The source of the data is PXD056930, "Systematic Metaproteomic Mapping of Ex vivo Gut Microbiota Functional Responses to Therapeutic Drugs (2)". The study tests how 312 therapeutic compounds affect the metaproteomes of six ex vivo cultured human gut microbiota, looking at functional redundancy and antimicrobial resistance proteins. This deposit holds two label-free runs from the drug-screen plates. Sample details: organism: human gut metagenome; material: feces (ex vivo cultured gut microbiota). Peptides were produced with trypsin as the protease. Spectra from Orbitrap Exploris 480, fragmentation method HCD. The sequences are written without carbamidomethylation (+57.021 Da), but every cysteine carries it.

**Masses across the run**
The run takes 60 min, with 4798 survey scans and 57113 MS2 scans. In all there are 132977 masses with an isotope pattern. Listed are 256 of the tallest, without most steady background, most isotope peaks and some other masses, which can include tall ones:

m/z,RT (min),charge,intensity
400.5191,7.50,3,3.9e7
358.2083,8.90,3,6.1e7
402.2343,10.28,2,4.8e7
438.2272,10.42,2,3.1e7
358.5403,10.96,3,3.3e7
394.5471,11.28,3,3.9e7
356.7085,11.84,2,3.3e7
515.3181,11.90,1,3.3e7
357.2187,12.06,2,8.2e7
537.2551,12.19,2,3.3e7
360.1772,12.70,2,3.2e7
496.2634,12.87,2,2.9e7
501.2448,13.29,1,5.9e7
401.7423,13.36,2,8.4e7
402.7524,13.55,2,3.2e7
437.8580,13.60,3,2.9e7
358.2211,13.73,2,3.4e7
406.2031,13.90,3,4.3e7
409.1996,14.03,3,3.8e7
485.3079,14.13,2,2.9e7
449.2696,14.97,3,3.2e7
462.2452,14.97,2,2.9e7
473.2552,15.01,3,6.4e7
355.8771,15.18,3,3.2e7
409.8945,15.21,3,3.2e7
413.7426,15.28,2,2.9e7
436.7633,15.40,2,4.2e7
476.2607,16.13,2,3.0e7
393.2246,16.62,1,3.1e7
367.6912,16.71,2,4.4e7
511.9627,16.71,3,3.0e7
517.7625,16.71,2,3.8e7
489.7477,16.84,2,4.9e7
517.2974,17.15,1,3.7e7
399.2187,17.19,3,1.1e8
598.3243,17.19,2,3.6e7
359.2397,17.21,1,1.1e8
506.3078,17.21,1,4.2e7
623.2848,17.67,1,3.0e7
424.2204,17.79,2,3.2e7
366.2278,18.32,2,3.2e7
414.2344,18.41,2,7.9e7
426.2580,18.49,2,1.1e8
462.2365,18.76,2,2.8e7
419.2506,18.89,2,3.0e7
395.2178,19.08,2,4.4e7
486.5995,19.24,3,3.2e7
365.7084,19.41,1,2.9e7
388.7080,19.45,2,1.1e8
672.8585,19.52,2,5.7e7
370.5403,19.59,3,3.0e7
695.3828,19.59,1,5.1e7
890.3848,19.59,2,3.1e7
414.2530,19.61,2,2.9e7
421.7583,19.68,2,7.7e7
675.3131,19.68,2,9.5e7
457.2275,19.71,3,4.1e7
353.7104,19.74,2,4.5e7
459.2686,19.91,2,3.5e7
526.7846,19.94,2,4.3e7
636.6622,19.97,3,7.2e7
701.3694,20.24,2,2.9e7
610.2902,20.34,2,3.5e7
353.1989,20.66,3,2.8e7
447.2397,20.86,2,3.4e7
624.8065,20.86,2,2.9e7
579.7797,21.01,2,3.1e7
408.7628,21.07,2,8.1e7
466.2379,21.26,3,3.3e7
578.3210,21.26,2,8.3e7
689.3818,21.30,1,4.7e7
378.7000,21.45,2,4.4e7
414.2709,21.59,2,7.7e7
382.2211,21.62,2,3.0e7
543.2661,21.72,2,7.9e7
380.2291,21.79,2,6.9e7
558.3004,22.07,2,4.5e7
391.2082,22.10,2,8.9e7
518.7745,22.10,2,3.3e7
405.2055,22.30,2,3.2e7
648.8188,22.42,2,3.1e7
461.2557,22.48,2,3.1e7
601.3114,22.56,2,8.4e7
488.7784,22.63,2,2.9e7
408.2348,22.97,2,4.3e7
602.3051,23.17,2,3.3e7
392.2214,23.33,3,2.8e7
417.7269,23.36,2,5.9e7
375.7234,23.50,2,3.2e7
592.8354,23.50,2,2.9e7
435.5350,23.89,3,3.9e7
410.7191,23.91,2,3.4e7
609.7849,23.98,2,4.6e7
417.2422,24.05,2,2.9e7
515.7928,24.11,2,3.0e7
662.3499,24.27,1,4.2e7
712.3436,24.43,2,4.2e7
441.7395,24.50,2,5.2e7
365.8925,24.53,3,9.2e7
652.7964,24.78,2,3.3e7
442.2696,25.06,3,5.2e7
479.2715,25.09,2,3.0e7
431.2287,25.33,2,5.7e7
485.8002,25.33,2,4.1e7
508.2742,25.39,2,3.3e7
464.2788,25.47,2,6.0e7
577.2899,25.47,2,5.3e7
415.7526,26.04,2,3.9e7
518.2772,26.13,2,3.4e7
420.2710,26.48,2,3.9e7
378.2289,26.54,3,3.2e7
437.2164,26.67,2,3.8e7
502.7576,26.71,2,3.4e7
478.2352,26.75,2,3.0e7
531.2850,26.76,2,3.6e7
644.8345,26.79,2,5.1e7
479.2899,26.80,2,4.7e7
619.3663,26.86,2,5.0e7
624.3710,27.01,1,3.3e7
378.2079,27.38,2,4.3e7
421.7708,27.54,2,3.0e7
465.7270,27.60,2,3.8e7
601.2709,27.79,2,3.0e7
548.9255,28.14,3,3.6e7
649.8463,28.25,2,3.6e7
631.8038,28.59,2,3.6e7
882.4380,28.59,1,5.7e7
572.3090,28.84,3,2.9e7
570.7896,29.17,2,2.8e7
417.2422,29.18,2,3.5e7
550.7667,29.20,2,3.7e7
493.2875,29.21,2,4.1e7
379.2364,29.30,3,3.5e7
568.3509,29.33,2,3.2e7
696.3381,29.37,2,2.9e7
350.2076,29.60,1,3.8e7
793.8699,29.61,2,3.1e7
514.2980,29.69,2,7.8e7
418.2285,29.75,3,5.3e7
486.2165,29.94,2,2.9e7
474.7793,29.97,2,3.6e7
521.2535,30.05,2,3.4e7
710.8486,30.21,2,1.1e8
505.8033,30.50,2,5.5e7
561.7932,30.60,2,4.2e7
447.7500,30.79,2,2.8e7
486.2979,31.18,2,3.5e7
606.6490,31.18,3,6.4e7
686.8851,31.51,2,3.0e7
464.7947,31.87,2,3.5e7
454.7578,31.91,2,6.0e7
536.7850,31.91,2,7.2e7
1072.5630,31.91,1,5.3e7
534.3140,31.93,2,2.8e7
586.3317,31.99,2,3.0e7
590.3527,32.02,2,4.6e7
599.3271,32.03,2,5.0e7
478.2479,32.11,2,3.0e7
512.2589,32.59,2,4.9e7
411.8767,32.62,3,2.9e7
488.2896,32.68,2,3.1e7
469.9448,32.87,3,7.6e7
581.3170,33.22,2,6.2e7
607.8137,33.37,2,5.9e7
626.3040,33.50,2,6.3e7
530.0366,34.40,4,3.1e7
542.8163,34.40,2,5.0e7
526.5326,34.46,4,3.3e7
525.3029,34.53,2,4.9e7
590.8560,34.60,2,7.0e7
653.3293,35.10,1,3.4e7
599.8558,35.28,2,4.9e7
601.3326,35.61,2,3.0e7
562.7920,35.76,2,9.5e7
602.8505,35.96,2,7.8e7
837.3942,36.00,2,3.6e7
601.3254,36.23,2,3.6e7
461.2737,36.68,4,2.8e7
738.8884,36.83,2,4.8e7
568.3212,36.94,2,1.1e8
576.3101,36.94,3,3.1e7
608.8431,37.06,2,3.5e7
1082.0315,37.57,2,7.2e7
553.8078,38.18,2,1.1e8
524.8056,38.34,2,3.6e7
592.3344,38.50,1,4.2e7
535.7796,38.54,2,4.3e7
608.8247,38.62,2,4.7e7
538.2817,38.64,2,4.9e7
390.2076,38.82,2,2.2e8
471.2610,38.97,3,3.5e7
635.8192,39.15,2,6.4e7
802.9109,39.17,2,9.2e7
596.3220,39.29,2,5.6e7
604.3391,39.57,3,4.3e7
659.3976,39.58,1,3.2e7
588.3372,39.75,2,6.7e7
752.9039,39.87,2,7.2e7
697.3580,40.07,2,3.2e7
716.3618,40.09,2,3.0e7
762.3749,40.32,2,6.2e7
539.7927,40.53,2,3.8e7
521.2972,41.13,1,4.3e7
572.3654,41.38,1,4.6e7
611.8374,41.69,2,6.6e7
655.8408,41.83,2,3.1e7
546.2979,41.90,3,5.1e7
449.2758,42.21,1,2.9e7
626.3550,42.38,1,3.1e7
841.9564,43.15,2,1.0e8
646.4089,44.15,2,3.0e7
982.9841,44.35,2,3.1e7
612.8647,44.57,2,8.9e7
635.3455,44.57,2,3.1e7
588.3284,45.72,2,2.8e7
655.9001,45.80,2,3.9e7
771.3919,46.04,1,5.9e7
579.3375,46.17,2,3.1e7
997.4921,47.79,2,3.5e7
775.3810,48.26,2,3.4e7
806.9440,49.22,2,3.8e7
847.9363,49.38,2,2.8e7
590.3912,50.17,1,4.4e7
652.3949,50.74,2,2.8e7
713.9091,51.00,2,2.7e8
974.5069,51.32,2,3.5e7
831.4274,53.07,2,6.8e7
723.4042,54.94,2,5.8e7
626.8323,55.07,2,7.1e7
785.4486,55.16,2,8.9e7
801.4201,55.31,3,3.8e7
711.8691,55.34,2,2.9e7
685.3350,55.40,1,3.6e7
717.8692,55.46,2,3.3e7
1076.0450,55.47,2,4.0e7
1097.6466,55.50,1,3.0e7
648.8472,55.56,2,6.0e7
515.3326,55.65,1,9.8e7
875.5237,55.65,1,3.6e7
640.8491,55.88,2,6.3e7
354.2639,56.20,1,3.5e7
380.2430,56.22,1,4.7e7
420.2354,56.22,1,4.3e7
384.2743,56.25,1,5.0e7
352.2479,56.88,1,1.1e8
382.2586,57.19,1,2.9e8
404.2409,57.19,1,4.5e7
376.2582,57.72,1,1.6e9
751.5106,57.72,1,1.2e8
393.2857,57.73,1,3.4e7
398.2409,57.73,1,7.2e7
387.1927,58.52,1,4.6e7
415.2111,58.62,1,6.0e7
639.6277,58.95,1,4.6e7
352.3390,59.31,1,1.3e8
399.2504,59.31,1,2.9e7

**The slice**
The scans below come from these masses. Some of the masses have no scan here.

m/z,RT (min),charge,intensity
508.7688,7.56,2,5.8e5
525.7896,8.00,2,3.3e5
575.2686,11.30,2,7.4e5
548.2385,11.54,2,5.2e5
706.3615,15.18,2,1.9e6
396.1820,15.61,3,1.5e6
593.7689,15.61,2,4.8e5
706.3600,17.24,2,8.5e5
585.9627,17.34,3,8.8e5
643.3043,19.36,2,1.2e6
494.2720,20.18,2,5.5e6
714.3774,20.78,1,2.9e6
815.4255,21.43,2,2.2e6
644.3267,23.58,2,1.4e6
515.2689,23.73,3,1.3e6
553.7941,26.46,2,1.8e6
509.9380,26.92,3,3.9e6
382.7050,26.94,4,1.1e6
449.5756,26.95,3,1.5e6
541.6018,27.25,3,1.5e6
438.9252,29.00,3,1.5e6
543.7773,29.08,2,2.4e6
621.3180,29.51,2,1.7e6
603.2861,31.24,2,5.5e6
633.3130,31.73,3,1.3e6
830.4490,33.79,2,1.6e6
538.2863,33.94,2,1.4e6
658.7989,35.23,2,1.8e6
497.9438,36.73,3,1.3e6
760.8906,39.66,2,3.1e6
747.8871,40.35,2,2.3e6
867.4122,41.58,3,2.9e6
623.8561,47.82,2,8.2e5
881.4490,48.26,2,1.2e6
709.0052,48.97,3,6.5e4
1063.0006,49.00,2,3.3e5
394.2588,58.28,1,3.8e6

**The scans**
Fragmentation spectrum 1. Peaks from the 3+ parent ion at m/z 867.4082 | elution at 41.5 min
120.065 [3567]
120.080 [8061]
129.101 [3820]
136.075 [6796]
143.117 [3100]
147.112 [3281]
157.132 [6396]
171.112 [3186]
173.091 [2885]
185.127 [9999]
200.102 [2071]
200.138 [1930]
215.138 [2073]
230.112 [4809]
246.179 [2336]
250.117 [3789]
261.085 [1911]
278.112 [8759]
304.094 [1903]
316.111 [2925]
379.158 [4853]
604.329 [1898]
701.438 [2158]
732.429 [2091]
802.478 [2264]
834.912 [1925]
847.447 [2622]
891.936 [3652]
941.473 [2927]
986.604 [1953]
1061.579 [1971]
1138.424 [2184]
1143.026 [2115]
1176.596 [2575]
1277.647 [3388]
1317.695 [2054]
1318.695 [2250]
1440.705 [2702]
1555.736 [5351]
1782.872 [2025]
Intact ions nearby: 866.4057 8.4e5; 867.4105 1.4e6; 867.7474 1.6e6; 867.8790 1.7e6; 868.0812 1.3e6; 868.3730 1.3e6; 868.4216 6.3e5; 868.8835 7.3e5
What each peak is: 147.112: y1, 246.179: y2, 604.329: y6, 732.429: y7, 847.447: y8, 1061.579: y10, 1176.596: y11, 1277.647: y12, 1440.705: y13, 1555.736: y14, 834.912: y15^2, 1782.872: y16, 891.936: y16^2, 941.473: y17^2, 1143.026: y21^2, 185.127: b2, 129.101: y1-H2O, 157.132: a2, 143.117: int AV-CO, 171.112: int AV, 173.091: int AT, 200.138: int KA, 215.138: int TI, 230.112: int ATG, 304.094: int MGD, 136.075: immonium Y
Proposed sequence: IAMGDCAVNIDYTDTIDKATGEVK (prob. 99%)

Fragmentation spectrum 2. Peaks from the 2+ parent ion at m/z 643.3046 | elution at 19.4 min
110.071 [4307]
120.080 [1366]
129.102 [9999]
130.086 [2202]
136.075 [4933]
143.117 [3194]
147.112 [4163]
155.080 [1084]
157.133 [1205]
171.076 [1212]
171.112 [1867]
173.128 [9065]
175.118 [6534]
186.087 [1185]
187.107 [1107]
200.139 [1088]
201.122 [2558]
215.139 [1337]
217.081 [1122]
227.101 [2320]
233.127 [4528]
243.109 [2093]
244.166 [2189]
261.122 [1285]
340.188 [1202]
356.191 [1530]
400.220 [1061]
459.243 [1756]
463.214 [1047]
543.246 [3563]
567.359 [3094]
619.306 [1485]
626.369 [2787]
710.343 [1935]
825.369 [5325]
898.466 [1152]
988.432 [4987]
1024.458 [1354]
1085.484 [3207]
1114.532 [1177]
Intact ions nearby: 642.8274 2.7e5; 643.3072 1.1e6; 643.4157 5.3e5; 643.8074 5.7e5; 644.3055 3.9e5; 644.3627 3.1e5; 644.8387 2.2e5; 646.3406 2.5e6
What each peak is: 147.112: y1, 710.343: y6, 825.369: y7, 988.432: y8, 1085.484: y9, 543.246: y9^2, 201.122: b2, 129.102: y1-H2O, 130.086: y1-NH3, 200.139: y2-H2O, 173.128: a2, 136.075: immonium Y
Proposed sequence: TVPYDSYQNAK (prob. 99%)

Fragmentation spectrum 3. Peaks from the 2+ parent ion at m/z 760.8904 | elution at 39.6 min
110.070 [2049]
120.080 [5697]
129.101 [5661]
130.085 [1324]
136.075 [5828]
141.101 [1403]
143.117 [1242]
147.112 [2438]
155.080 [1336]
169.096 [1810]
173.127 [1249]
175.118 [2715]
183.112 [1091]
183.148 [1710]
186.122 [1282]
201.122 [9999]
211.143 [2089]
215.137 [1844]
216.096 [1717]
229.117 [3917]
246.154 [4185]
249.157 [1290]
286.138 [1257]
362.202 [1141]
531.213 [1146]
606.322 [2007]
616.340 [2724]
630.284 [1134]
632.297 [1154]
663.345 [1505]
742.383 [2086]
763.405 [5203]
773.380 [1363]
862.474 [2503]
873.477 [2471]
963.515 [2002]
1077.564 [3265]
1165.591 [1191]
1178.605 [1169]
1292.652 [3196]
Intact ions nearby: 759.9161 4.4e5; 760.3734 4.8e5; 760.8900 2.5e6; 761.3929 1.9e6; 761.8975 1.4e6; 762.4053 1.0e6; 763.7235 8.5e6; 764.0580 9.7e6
What each peak is: 147.112: y1, 362.202: y4, 606.322: y6, 663.345: y7, 873.477: y9, 1077.564: y11, 1178.605: y12, 1292.652: y14, 229.117: b2, 286.138: b3, 129.101: y1-H2O, 130.085: y1-NH3, 186.122: y2-H2O, 742.383: y8-H2O, 630.284: b7-H2O, 201.122: a2, 155.080: int PG, 183.148: int IP-CO, 211.143: int IP, 216.096: int GGT, 120.080: immonium F
Proposed sequence: VEGGTGFIPGPFGTGK (prob. 99%)

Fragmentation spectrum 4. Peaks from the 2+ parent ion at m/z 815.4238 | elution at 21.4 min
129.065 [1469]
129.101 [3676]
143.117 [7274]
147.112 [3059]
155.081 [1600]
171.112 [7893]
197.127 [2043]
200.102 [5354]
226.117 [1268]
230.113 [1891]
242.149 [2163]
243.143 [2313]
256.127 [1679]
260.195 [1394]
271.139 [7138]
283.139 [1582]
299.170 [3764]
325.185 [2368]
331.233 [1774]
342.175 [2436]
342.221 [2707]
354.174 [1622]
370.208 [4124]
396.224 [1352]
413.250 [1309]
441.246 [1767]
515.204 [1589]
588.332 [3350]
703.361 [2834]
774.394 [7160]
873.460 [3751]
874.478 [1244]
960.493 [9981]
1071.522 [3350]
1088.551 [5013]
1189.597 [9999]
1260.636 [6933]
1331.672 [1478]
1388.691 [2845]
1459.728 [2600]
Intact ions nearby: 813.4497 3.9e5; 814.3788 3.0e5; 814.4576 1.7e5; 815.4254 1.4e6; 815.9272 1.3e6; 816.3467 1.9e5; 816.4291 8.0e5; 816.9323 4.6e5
What each peak is: 147.112: y1, 260.195: y2, 331.233: y3, 588.332: y5, 703.361: y6, 774.394: y7, 873.460: y8, 960.493: y9, 1088.551: y10, 1189.597: y11, 1260.636: y12, 1331.672: y13, 1388.691: y14, 1459.728: y15, 171.112: b2, 242.149: b3, 299.170: b4, 370.208: b5, 441.246: b6, 129.101: y1-H2O, 1071.522: y10-NH3, 143.117: a2, 413.250: a6, 129.065: int AG, 200.102: int AGA, 230.113: int TQ, 271.139: int AGAA
Proposed sequence: AVAGAATQSVADQEAIK (prob. 99%)

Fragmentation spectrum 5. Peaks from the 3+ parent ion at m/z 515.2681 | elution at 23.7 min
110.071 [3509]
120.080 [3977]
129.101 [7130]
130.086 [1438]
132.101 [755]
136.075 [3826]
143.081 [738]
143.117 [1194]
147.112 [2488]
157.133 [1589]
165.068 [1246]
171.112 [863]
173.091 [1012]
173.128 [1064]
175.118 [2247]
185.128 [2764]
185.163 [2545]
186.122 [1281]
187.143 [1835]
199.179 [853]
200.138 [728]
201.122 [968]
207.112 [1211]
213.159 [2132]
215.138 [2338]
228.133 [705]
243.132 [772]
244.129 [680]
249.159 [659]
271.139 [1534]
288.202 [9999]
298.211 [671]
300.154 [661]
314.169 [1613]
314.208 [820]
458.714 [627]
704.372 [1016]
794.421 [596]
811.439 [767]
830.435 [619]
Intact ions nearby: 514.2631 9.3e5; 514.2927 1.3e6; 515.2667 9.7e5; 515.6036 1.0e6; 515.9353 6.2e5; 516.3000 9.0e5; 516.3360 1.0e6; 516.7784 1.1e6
What each peak is: 147.112: y1, 811.439: y7, 129.101: y1-H2O, 130.086: y1-NH3, 794.421: y7-NH3, 120.080: immonium F
Proposed sequence: M(ox)QTIDKFNFAGKK (prob. 60%); else something unlisted (prob. 40%)

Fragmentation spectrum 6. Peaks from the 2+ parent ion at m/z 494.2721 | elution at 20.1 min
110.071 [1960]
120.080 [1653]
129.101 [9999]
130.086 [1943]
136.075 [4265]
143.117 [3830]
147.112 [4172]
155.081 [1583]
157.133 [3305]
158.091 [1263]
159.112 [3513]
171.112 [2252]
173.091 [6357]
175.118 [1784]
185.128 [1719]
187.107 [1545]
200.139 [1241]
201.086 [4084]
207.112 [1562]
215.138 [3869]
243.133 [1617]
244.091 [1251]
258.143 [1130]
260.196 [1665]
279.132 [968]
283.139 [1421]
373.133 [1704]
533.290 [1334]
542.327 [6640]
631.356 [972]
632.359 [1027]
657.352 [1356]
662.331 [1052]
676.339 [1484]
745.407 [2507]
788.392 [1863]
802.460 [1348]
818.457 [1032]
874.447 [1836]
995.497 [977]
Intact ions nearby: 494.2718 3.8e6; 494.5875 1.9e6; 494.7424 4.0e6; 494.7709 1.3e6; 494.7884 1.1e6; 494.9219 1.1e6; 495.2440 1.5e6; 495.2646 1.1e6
What each peak is: 147.112: y1, 260.196: y2, 745.407: y6, 874.447: y7, 243.133: b2, 129.101: y1-H2O, 130.086: y1-NH3, 215.138: a2
Proposed sequence: LENEEIIK (prob. 99%)

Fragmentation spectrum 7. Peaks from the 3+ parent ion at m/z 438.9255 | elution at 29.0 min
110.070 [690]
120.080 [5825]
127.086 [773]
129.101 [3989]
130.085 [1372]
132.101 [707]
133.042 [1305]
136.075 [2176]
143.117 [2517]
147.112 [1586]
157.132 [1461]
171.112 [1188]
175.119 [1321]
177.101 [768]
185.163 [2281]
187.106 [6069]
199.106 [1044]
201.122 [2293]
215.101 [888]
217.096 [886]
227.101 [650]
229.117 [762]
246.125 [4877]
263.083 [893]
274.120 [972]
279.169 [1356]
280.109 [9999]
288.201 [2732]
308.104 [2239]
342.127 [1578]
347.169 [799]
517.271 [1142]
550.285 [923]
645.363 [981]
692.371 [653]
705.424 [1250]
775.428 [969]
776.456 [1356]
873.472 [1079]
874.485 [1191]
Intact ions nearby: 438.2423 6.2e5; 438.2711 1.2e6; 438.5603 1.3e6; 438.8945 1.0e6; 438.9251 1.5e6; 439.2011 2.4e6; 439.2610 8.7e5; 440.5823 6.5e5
What each peak is: 147.112: y1, 775.428: y7, 874.485: y8, 129.101: y1-H2O, 130.085: y1-NH3, 187.106: y2-NH3, 201.122: y4-NH3^2, 185.163: a2
Proposed sequence: LVDLVDKNLTGK (prob. 65%); else something unlisted (prob. 35%)

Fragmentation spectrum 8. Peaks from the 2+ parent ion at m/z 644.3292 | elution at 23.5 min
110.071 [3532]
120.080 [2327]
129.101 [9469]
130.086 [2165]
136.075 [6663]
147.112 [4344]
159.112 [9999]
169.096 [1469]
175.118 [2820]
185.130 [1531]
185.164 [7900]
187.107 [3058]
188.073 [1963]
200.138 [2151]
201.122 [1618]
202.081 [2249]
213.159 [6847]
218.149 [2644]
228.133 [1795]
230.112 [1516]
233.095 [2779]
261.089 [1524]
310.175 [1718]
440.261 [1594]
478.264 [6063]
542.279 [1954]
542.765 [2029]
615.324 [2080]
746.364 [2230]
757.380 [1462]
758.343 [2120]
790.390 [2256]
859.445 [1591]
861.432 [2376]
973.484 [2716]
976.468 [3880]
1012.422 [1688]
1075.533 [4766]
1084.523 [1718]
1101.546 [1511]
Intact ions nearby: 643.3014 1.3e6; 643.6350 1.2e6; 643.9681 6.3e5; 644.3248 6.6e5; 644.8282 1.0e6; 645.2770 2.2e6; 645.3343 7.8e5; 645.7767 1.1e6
What each peak is: 147.112: y1, 310.175: y2, 478.264: y4, 615.324: y5, 746.364: y6, 859.445: y7, 973.484: y8, 1101.546: y9, 187.107: b2, 129.101: y1-H2O, 130.086: y1-NH3, 1084.523: y9-NH3, 542.765: y9-NH3^2, 169.096: b2-H2O, 159.112: a2, 200.138: int VQ-CO, 228.133: int VQ, 110.071: immonium H, 136.075: immonium Y
Proposed sequence: SVQNLMHPAYK (prob. 99%)

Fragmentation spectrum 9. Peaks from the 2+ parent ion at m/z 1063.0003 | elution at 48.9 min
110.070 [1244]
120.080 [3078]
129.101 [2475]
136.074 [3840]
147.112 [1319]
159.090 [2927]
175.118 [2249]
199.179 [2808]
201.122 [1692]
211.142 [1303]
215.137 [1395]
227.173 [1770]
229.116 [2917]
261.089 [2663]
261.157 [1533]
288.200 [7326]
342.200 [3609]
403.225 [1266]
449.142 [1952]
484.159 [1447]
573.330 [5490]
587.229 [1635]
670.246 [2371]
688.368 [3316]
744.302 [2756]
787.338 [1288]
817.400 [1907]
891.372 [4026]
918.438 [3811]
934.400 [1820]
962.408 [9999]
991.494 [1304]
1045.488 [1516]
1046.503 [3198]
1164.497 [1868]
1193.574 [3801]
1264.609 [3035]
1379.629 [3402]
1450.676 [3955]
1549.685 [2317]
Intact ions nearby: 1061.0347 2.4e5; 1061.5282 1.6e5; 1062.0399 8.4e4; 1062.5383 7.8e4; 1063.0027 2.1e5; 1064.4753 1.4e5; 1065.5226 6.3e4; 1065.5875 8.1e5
What each peak is: 175.118: y1, 288.200: y2, 403.225: y3, 573.330: y5, 817.400: y7, 918.438: y8, 1046.503: y9, 1193.574: y10, 1264.609: y11, 1379.629: y12, 1450.676: y13, 227.173: b2, 342.200: b3, 199.179: a2, 201.122: int ID-CO, 229.116: int ID, 449.142: int DWM(ox), 120.080: immonium F, 159.090: immonium W
Proposed sequence: IIDWM(ox)ADAFQTEN(deam)GIDLR (prob. 98%)

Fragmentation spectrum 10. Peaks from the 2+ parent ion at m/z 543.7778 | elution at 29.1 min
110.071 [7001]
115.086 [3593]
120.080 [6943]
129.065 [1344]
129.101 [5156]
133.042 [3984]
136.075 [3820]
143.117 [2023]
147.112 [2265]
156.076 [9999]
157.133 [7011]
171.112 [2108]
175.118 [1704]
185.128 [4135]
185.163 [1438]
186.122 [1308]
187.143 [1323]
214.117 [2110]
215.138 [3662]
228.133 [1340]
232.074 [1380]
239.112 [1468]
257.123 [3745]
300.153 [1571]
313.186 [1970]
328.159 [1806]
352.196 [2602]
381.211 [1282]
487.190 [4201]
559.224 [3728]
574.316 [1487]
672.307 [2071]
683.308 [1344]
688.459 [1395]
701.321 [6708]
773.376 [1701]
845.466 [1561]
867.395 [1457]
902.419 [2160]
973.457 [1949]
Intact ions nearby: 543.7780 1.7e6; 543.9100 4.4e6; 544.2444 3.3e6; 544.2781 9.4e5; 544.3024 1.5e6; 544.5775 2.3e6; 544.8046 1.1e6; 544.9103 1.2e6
What each peak is: 147.112: y1, 381.211: y3, 773.376: y7, 902.419: y8, 973.457: y9, 185.128: b2, 129.101: y1-H2O, 157.133: a2, 120.080: immonium F
Proposed sequence: LAESSFAFSK (prob. 99%)

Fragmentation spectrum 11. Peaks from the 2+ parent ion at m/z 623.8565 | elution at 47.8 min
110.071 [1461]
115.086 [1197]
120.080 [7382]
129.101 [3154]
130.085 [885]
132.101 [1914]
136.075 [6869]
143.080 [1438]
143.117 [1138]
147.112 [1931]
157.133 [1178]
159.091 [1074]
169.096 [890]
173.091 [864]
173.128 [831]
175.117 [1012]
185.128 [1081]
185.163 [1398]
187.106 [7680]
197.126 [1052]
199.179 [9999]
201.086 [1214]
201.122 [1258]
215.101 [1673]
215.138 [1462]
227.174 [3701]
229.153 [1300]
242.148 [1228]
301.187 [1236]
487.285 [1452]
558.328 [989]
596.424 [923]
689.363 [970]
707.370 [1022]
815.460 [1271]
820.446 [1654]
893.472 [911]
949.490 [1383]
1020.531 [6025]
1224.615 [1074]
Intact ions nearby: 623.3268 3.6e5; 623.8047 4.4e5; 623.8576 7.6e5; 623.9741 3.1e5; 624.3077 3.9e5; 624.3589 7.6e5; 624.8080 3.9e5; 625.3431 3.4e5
What each peak is: 147.112: y1, 707.370: y6, 820.446: y7, 949.490: y8, 1020.531: y9, 227.174: b2, 129.101: y1-H2O, 130.085: y1-NH3, 201.122: y2-NH3, 689.363: y6-H2O, 199.179: a2, 157.133: int IA-CO, 173.091: int AE-CO, 185.128: int IA, 201.086: int AE, 120.080: immonium F
Proposed sequence: LIAELNDFLAK (prob. 99%)

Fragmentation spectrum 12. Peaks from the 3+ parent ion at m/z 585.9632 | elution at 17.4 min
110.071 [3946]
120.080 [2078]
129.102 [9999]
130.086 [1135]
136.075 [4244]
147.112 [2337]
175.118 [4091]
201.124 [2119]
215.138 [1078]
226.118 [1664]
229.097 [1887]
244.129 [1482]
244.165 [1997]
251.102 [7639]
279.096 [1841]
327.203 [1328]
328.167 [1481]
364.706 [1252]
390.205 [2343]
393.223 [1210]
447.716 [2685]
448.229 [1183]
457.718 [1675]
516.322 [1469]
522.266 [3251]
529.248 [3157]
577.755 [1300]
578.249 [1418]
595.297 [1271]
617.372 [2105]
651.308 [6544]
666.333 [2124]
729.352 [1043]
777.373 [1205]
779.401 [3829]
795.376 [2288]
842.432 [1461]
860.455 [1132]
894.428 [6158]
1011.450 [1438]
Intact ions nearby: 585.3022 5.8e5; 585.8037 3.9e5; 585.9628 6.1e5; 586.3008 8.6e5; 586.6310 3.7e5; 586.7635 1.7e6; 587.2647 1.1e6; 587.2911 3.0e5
What each peak is: 175.118: y1, 516.322: y4, 617.372: y5, 860.455: y7, 448.229: b3, 595.297: b4, 666.333: b5, 795.376: b6, 1011.450: b8, 364.706: y6-NH3^2, 120.080: immonium F, 136.075: immonium Y
Proposed sequence: RQYFAETDQTVNKR (prob. 99%)

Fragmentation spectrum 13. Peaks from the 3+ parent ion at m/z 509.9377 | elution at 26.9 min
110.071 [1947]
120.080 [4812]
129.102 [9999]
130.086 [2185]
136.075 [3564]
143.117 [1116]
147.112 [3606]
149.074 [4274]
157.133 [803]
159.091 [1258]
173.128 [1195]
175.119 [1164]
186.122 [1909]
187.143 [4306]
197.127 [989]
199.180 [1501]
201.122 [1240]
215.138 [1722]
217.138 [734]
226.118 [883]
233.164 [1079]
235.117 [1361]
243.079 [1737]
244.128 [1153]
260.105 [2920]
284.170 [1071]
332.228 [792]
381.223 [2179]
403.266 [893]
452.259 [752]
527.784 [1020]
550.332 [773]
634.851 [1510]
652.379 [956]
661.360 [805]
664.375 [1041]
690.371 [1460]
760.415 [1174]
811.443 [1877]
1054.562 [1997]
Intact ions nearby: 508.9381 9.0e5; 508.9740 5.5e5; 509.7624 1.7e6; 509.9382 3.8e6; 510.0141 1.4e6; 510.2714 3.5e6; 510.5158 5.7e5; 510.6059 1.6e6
What each peak is: 147.112: y1, 332.228: y3, 403.266: y4, 550.332: y5, 664.375: y6, 811.443: y7, 1054.562: y9, 527.784: y9^2, 634.851: y11^2, 260.105: b2, 129.102: y1-H2O, 130.086: y1-NH3, 690.371: y12-NH3^2, 243.079: b2-NH3, 120.080: immonium F
Proposed sequence: MQTIDKFNFAGKK (prob. 99%)

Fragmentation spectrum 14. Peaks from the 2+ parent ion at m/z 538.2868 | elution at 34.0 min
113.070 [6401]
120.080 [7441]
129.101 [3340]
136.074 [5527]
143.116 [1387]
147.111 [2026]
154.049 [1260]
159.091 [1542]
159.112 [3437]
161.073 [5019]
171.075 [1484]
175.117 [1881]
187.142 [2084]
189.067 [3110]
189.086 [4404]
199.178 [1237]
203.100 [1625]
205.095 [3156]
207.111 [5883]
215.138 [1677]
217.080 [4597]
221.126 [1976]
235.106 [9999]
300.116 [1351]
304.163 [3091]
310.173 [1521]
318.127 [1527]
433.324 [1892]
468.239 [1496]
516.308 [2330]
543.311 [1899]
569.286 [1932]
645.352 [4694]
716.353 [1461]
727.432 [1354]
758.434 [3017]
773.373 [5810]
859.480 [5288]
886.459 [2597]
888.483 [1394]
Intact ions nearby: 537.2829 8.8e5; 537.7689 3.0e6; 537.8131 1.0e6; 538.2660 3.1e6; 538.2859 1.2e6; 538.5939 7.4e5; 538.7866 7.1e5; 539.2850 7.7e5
What each peak is: 175.117: y1, 516.308: y4, 645.352: y5, 758.434: y6, 859.480: y7, 217.080: b2, 318.127: b3, 300.116: b3-H2O, 189.086: a2
Proposed sequence: SETLEEVLR (prob. 99%)

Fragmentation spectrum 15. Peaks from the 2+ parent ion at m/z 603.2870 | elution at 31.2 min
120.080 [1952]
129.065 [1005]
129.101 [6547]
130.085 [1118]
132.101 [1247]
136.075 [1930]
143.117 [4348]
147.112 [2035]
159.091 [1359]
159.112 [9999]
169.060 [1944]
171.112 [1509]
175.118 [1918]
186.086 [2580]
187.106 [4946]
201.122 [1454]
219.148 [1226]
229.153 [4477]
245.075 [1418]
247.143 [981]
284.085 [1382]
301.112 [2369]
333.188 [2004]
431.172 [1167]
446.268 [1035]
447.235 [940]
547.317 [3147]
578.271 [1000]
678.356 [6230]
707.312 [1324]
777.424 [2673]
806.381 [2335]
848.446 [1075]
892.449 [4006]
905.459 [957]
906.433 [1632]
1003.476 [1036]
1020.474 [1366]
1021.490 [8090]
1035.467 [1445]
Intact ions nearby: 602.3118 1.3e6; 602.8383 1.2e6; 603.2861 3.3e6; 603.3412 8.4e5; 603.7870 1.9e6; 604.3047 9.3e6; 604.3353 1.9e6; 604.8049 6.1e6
What each peak is: 147.112: y1, 333.188: y2, 447.235: y3, 578.271: y4, 707.312: y5, 806.381: y6, 1020.474: y8, 186.086: b2, 301.112: b3, 129.101: y1-H2O, 130.085: y1-NH3, 169.060: b2-NH3, 284.085: b3-NH3, 159.091: immonium W
Proposed sequence: GQDVVEMNWK (prob. 99%)

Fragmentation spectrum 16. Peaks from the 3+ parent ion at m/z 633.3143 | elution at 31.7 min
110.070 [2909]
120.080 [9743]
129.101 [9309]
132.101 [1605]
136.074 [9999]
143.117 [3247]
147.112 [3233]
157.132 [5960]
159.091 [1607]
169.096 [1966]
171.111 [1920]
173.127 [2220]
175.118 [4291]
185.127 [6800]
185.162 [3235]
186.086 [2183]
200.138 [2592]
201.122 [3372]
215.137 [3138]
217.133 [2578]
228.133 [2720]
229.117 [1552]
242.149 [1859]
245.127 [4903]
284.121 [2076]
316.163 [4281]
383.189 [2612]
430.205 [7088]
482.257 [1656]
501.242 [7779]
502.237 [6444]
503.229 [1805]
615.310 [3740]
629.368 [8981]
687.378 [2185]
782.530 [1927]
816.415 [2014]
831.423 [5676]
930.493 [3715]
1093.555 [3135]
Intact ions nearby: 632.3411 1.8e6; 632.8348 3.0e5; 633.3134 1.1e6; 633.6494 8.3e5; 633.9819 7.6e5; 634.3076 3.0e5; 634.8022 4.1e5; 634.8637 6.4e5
What each peak is: 175.118: y1, 629.368: y6, 831.423: y8, 930.493: y9, 1093.555: y10, 185.127: b2, 157.132: a2, 228.133: int AVG, 284.121: int DPA, 120.080: immonium F, 136.074: immonium Y
Proposed sequence: IAVGDSDFYVSDPATGKR (prob. 90%)

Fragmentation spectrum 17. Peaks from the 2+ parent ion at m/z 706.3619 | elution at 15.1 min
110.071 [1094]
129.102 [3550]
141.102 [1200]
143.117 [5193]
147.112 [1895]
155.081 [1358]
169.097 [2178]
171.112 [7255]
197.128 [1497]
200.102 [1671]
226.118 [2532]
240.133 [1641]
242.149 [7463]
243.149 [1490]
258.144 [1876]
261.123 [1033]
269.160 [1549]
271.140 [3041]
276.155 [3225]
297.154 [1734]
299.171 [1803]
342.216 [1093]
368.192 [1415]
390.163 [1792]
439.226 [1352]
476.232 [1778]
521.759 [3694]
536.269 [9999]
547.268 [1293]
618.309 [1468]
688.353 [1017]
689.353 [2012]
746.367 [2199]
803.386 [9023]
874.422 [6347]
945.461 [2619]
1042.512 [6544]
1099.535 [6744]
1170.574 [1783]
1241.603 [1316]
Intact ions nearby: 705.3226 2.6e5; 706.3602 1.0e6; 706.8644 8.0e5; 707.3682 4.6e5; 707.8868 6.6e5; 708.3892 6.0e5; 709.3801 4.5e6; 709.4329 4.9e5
What each peak is: 147.112: y1, 276.155: y2, 476.232: y4, 547.268: y5, 618.309: y6, 689.353: y7, 874.422: y10, 945.461: y11, 1170.574: y14, 1241.603: y15, 171.112: b2, 242.149: b3, 299.171: b4, 129.102: y1-H2O, 258.144: y2-H2O, 143.117: a2, 141.102: int PA-CO, 155.081: int GP, 169.097: int PA, 200.102: int AAG, 226.118: int AGP, 240.133: int PAA, 271.140: int GAAA, 297.154: int AGPA
Proposed sequence: AVAGPAAGGAAAAAEEK (prob. 65%); else AVAGAPAGGAAAAAEEK (prob. 30%)
The order of two neighbouring residues is in doubt.

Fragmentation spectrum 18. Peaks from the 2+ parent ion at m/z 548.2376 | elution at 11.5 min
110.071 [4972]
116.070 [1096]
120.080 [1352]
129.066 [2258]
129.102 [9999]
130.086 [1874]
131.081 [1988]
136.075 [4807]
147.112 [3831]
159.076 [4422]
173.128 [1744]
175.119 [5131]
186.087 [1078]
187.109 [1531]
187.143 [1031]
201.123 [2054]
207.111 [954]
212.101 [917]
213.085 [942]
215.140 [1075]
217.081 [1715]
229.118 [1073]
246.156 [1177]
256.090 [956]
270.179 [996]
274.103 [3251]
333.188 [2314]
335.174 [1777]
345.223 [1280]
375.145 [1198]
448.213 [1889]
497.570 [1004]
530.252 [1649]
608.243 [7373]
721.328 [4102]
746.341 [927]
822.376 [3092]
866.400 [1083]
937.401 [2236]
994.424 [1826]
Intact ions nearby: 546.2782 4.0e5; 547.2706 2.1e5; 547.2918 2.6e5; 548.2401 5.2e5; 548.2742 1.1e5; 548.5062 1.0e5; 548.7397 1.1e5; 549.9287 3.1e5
What each peak is: 175.119: y1, 333.188: y3, 448.213: y4, 608.243: y5, 721.328: y6, 822.376: y7, 937.401: y8, 994.424: y9, 159.076: b2, 274.103: b3, 256.090: b3-H2O, 131.081: a2, 187.143: int TL-CO, 215.140: int TL, 217.081: int DT
Proposed sequence: TGDTLCDASR (prob. 99%)

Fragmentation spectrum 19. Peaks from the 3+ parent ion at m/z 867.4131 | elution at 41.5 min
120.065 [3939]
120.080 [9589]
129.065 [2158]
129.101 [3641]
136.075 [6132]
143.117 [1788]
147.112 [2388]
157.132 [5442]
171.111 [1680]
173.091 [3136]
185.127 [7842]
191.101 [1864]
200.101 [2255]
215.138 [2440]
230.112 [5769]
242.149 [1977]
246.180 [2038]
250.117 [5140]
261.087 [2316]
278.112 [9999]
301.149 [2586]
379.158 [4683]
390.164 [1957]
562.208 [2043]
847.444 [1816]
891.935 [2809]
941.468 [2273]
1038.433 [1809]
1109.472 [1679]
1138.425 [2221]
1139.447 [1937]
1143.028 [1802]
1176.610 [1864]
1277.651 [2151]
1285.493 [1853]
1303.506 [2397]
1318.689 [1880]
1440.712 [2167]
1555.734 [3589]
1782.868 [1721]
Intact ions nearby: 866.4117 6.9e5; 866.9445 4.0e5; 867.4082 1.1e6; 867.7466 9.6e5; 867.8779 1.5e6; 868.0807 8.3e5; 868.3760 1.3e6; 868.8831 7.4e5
The same precursor as scan 1 and at about the same time. The peaks in common include scan 1's y11, y12, y13, y14, y16, y16^2, y17^2 and y21^2.
What each peak is: 147.112: y1, 246.180: y2, 847.444: y8, 1176.610: y11, 1277.651: y12, 1440.712: y13, 1555.734: y14, 1782.868: y16, 891.935: y16^2, 941.468: y17^2, 1143.028: y21^2, 185.127: b2, 129.101: y1-H2O, 157.132: a2, 230.112: int ATG, 136.075: immonium Y
Proposed sequence: IAMGDCAVNIDYTDTIDKATGEVK (prob. 90%)

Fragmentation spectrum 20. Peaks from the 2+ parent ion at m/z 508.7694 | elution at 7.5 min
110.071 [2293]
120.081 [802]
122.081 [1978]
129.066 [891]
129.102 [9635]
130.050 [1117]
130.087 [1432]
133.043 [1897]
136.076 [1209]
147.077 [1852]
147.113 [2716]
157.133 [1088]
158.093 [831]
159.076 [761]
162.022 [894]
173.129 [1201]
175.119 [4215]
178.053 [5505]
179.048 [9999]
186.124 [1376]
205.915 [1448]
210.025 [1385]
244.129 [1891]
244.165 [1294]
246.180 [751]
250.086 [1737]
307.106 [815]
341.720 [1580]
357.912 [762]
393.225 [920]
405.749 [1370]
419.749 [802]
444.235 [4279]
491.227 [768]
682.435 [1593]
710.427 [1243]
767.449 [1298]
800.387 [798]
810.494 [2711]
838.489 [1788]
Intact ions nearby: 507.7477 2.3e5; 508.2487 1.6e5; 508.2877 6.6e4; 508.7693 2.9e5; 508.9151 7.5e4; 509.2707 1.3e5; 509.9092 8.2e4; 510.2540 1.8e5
What each peak is: 179.048: y1, 250.086: y2, 307.106: y3, 710.427: b7, 767.449: b8, 838.489: b9, 419.749: b9^2, 682.435: a7, 810.494: a9, 133.043: immonium C(cam)
Proposed sequence: ARKPGSIGAC (prob. 55%); else something unlisted (prob. 45%)

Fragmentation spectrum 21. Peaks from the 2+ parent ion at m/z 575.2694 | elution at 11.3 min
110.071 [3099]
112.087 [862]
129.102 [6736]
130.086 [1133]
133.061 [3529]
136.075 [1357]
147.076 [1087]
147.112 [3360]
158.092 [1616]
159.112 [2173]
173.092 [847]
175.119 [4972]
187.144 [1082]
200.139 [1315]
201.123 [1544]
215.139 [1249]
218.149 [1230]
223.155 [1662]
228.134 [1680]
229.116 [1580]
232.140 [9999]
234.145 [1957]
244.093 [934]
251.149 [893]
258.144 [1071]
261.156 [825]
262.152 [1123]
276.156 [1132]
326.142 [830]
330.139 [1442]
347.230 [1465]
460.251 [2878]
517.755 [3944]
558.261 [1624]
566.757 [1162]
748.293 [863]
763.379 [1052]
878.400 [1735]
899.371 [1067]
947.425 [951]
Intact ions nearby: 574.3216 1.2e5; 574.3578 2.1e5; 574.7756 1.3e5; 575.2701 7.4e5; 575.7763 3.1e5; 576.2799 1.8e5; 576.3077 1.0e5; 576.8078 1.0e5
What each peak is: 175.119: y1, 763.379: y6, 878.400: y7, 517.755: y8^2, 748.293: b6, 158.092: y1-NH3, 566.757: parent-NH3^2, 112.087: immonium R-NH3
Proposed sequence: DRDTMEQVR (prob. 99%)

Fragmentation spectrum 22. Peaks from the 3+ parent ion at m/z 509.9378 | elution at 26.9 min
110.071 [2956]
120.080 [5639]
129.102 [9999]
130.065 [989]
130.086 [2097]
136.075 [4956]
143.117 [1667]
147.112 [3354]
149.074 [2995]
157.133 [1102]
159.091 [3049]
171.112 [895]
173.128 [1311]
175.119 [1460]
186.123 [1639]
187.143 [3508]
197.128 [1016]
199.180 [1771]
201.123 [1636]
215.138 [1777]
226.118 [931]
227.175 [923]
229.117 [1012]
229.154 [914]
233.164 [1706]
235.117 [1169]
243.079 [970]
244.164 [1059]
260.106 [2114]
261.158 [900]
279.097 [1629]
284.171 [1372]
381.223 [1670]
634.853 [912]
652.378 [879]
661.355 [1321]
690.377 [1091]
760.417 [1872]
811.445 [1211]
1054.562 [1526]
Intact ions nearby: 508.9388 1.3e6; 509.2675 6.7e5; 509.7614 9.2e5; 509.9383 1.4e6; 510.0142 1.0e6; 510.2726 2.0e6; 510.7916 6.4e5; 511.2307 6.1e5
Same precursor as scan 13 and at about the same time. Shared peaks include scan 13's b2, y1, y7, y9 and y11^2.
What each peak is: 147.112: y1, 811.445: y7, 1054.562: y9, 634.853: y11^2, 260.106: b2, 129.102: y1-H2O, 130.086: y1-NH3, 243.079: b2-NH3, 120.080: immonium F
Proposed sequence: MQTIDKFNFAGKK (prob. 90%)

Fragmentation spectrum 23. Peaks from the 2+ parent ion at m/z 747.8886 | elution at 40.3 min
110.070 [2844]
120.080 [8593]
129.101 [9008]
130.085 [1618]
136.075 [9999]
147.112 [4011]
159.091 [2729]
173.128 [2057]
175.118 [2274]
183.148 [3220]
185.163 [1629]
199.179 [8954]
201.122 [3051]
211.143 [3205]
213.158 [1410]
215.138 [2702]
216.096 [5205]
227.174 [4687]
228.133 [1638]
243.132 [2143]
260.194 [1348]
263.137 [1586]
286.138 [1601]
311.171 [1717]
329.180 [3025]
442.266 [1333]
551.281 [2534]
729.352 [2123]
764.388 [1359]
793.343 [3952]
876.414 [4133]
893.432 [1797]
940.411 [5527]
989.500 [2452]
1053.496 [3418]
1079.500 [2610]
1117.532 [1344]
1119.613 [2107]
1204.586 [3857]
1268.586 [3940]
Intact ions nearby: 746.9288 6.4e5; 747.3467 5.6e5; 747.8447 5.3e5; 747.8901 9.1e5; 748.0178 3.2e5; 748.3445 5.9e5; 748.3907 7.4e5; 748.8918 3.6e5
What each peak is: 793.343: y7, 940.411: y8, 1053.496: y9, 1268.586: y11, 227.174: b2, 442.266: b4, 729.352: y7-CH4SO, 876.414: y8-CH4SO, 989.500: y9-CH4SO, 1204.586: y11-CH4SO, 199.179: a2, 311.171: int ISQ-H2O, 329.180: int ISQ, 120.080: immonium F
Proposed sequence: LISQLFGDREM(ox)VA (prob. 65%); else something unlisted (prob. 35%)

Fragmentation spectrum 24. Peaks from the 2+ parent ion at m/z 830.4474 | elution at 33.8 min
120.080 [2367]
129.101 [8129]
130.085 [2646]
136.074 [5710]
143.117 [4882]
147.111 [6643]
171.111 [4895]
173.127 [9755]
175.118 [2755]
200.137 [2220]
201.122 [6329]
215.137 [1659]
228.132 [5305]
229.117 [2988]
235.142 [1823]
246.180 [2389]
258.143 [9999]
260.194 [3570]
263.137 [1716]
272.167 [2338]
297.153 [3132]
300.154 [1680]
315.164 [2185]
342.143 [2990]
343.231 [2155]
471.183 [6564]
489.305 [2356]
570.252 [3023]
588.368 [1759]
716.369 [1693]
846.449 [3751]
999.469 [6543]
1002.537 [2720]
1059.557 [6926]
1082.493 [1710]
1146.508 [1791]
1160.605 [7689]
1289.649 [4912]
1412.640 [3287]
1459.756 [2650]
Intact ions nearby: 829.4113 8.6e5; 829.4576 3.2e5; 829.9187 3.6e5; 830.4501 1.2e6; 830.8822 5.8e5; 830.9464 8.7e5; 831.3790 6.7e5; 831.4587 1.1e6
What each peak is: 147.111: y1, 260.194: y2, 588.368: y5, 846.449: y7, 1002.537: y9, 1059.557: y10, 1160.605: y11, 1289.649: y12, 1459.756: y14, 201.122: b2, 258.143: b3, 129.101: y1-H2O, 130.085: y1-NH3, 343.231: y3-H2O, 173.127: a2, 143.117: int IG-CO, 171.111: int IG, 200.137: int VQ-CO, 215.137: int TI, 228.132: int VQ, 229.117: int VE, 300.154: int GLE, 315.164: int TGGV
Proposed sequence: SIGLETGGVEEVQTIK (prob. 99%)

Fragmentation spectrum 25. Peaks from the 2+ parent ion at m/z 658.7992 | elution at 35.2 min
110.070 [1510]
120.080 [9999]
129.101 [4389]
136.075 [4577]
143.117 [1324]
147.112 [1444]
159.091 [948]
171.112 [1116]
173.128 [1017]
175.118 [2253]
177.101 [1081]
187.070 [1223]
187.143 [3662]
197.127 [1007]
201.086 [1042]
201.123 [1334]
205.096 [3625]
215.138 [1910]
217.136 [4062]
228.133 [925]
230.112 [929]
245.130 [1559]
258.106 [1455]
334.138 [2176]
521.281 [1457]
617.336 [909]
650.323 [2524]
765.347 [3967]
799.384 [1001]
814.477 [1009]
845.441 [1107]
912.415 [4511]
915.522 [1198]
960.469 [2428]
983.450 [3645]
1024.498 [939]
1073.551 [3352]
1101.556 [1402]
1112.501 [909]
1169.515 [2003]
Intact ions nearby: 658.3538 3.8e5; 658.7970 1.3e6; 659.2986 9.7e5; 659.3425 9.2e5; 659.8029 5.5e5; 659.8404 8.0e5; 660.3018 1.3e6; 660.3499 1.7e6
What each peak is: 175.118: y1, 521.281: y4, 650.323: y5, 765.347: y6, 912.415: y7, 983.450: y8, 1112.501: y9, 1169.515: y10, 205.096: b2, 334.138: b3, 177.101: a2, 187.070: int GE, 201.086: int EA, 258.106: int GEA, 120.080: immonium F
Proposed sequence: FGEAFDEAQFR (prob. 99%)

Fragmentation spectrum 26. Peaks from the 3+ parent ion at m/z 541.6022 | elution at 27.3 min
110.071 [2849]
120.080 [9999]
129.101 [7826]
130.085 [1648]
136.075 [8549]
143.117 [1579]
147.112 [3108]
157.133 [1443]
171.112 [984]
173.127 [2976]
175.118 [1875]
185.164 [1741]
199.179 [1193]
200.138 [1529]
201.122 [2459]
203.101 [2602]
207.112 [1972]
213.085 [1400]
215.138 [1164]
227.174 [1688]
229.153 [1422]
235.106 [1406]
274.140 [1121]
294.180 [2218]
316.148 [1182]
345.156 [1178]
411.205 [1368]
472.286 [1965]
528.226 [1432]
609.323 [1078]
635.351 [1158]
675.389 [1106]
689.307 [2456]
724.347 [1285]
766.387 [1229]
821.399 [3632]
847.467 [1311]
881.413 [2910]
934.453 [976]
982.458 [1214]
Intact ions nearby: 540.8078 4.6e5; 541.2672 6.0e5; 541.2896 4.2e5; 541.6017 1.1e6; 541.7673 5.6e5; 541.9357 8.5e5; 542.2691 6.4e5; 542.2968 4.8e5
What each peak is: 147.112: y1, 294.180: y2, 609.323: y5, 724.347: y6, 821.399: y7, 411.205: y7^2, 689.307: b7, 345.156: b7^2, 129.101: y1-H2O, 130.085: y1-NH3, 316.148: int DTV, 528.226: int PDTVD, 110.071: immonium H, 120.080: immonium F
Proposed sequence: SHHNVGGLPDTVDFK (prob. 90%)

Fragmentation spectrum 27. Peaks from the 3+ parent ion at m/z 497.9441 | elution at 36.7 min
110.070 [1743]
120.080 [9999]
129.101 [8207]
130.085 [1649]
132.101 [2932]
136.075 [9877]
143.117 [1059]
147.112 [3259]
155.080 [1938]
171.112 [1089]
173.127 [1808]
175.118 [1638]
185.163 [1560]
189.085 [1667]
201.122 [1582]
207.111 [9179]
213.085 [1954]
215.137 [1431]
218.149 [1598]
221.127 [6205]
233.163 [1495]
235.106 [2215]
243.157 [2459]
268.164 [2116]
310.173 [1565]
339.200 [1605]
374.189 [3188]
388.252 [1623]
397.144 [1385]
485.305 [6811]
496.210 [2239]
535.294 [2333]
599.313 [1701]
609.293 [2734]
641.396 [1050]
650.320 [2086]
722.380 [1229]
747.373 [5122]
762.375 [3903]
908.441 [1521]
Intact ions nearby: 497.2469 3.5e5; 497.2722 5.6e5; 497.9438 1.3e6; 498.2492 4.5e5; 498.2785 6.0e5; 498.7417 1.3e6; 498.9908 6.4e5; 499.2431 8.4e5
What each peak is: 147.112: y1, 218.149: y2, 388.252: y4, 485.305: y5, 243.157: y5^2, 641.396: y7, 397.144: b4, 496.210: b5, 609.293: b6, 722.380: b7, 908.441: b9, 129.101: y1-H2O, 130.085: y1-NH3, 201.122: y2-NH3, 268.164: int PGL, 339.200: int PGLA, 110.070: immonium H
Proposed sequence: SDGHVLLEGVPGLAK (prob. 99%)

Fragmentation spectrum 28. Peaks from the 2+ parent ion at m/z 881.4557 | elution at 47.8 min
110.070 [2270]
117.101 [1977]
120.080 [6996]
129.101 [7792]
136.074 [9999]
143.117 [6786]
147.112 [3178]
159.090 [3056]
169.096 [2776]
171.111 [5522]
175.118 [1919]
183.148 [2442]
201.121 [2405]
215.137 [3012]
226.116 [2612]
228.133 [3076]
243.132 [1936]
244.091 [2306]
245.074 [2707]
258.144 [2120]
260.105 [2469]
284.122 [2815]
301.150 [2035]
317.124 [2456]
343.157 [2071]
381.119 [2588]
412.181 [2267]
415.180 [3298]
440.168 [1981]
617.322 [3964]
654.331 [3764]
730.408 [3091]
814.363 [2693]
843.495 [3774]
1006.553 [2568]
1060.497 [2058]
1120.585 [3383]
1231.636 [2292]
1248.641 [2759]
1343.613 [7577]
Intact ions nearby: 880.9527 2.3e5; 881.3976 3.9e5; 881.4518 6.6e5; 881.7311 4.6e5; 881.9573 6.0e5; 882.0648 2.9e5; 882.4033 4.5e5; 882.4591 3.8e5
What each peak is: 147.112: y1, 617.322: y5, 730.408: y6, 843.495: y7, 1006.553: y8, 1120.585: y9, 1248.641: y10, 171.111: b2, 415.180: b4, 129.101: y1-H2O, 258.144: y2-NH3, 1231.636: y10-NH3, 143.117: a2, 343.157: int DVQ, 136.074: immonium Y
Proposed sequence: GLEDVQNYLINEVQK (prob. 99%)

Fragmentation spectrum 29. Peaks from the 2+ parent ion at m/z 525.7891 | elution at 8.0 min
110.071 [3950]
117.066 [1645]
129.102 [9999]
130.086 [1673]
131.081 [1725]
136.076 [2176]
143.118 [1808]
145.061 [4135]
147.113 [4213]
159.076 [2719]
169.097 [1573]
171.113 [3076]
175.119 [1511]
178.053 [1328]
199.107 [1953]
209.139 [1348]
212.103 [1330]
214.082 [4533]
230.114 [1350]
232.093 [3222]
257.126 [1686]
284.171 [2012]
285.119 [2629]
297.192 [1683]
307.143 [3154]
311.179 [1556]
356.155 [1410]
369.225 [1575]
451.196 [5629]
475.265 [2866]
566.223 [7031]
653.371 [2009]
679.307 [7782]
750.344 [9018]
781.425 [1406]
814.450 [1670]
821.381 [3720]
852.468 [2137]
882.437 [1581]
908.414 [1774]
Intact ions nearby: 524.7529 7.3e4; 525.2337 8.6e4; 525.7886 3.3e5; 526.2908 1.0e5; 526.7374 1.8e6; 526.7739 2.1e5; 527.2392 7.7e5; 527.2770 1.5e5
What each peak is: 147.113: y1, 284.171: y2, 653.371: y6, 781.425: y7, 852.468: y8, 475.265: y9^2, 199.107: b2, 129.102: y1-H2O, 130.086: y1-NH3, 171.113: a2, 110.071: immonium H
Proposed sequence: TPAQAQAVHK (prob. 99%)

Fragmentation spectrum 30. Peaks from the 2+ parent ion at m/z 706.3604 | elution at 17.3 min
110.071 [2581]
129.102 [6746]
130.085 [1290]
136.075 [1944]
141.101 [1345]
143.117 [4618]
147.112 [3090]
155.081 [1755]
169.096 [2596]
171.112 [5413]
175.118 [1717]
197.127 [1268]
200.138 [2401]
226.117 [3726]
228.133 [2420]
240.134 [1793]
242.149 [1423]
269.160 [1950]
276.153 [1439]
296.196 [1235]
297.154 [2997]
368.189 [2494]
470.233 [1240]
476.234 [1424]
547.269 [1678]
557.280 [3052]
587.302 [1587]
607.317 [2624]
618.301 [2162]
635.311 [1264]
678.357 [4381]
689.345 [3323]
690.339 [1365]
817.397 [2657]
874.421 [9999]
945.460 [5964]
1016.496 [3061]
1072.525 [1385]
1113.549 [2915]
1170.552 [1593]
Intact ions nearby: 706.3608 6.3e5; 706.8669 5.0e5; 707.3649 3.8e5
What each peak is: 147.112: y1, 276.153: y2, 476.234: y4, 547.269: y5, 618.301: y6, 689.345: y7, 817.397: y9, 874.421: y10, 945.460: y11, 1016.496: y12, 1113.549: y13, 557.280: y13^2, 1170.552: y14, 171.112: b2, 242.149: b3, 129.102: y1-H2O, 130.085: y1-NH3, 143.117: a2, 141.101: int PA-CO, 155.081: int GP, 169.096: int PA, 226.117: int AGP, 228.133: int VAG, 240.134: int PAA, 297.154: int AGPA
Proposed sequence: AVAGPAAGGAAAAAEEK (prob. 99%)

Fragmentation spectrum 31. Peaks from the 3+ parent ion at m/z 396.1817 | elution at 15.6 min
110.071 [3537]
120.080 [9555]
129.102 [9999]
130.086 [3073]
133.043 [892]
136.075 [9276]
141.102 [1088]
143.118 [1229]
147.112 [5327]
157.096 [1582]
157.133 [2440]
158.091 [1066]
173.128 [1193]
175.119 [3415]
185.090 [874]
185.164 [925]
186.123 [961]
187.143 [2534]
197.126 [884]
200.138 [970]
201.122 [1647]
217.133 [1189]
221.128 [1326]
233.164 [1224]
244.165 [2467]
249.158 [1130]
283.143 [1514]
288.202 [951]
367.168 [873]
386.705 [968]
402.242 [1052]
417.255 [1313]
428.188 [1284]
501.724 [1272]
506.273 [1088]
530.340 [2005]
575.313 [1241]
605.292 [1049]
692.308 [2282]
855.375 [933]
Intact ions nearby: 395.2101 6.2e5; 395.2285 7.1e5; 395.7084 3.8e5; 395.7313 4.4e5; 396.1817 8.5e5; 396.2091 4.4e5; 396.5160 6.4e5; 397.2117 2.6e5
What each peak is: 147.112: y1, 417.255: y3, 692.308: y5, 855.375: y6, 428.188: y6^2, 501.724: y7^2, 367.168: y8^3, 185.090: b2, 129.102: y1-H2O, 130.086: y1-NH3, 157.096: a2, 120.080: immonium F, 133.043: immonium C(cam), 136.075: immonium Y
Proposed sequence: SPFYCDNRK (prob. 99%)

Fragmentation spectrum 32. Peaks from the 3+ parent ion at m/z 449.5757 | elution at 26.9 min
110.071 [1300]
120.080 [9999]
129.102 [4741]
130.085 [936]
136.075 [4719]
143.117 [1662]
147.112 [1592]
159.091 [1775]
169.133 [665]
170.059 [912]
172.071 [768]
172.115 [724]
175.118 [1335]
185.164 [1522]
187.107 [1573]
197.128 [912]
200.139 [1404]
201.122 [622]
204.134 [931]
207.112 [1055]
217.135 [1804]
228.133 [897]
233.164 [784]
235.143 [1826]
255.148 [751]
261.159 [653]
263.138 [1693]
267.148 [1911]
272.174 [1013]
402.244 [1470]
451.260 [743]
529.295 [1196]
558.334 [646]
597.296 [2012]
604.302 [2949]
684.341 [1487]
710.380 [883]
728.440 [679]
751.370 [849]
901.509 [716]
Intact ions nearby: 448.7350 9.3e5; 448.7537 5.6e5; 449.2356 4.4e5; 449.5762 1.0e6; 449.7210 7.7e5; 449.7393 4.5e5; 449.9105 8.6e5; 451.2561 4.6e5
What each peak is: 147.112: y1, 204.134: y2, 529.295: y5, 901.509: y8, 451.260: y8^2, 129.102: y1-H2O, 130.085: y1-NH3, 187.107: y2-NH3, 217.135: a2, 120.080: immonium F
Proposed sequence: MLNSPFKPVEGK (prob. 85%); else something unlisted (prob. 15%)

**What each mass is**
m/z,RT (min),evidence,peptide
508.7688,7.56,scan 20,ARKPGSIGAC (uncertain)
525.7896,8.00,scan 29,TPAQAQAVHK
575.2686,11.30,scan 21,DRDTMEQVR
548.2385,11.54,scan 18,TGDTLCDASR
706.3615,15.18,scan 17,AVAGPAAGGAAAAAEEK (uncertain)
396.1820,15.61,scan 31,SPFYCDNRK
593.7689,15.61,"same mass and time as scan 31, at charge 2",SPFYCDNRK
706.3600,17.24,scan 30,AVAGPAAGGAAAAAEEK
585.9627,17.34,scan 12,RQYFAETDQTVNKR
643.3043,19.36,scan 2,TVPYDSYQNAK
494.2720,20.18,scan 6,LENEEIIK
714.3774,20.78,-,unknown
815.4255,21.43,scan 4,AVAGAATQSVADQEAIK
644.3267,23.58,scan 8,SVQNLMHPAYK
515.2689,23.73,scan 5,M(ox)QTIDKFNFAGKK (uncertain)
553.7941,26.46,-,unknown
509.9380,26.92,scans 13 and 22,MQTIDKFNFAGKK
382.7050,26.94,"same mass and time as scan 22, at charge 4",MQTIDKFNFAGKK
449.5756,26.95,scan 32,MLNSPFKPVEGK
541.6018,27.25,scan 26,SHHNVGGLPDTVDFK
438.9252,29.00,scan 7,LVDLVDKNLTGK (uncertain)
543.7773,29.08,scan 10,LAESSFAFSK
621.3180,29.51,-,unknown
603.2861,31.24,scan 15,GQDVVEMNWK
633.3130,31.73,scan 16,IAVGDSDFYVSDPATGKR
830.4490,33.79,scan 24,SIGLETGGVEEVQTIK
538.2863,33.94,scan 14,SETLEEVLR
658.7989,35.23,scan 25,FGEAFDEAQFR
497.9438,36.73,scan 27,SDGHVLLEGVPGLAK
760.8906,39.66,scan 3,VEGGTGFIPGPFGTGK
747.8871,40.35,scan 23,LISQLFGDREM(ox)VA (uncertain)
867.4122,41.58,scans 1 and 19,IAMGDCAVNIDYTDTIDKATGEVK
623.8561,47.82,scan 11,LIAELNDFLAK
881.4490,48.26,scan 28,GLEDVQNYLINEVQK
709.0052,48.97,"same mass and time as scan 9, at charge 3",IIDWM(ox)ADAFQTEN(deam)GIDLR
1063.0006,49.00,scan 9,IIDWM(ox)ADAFQTEN(deam)GIDLR
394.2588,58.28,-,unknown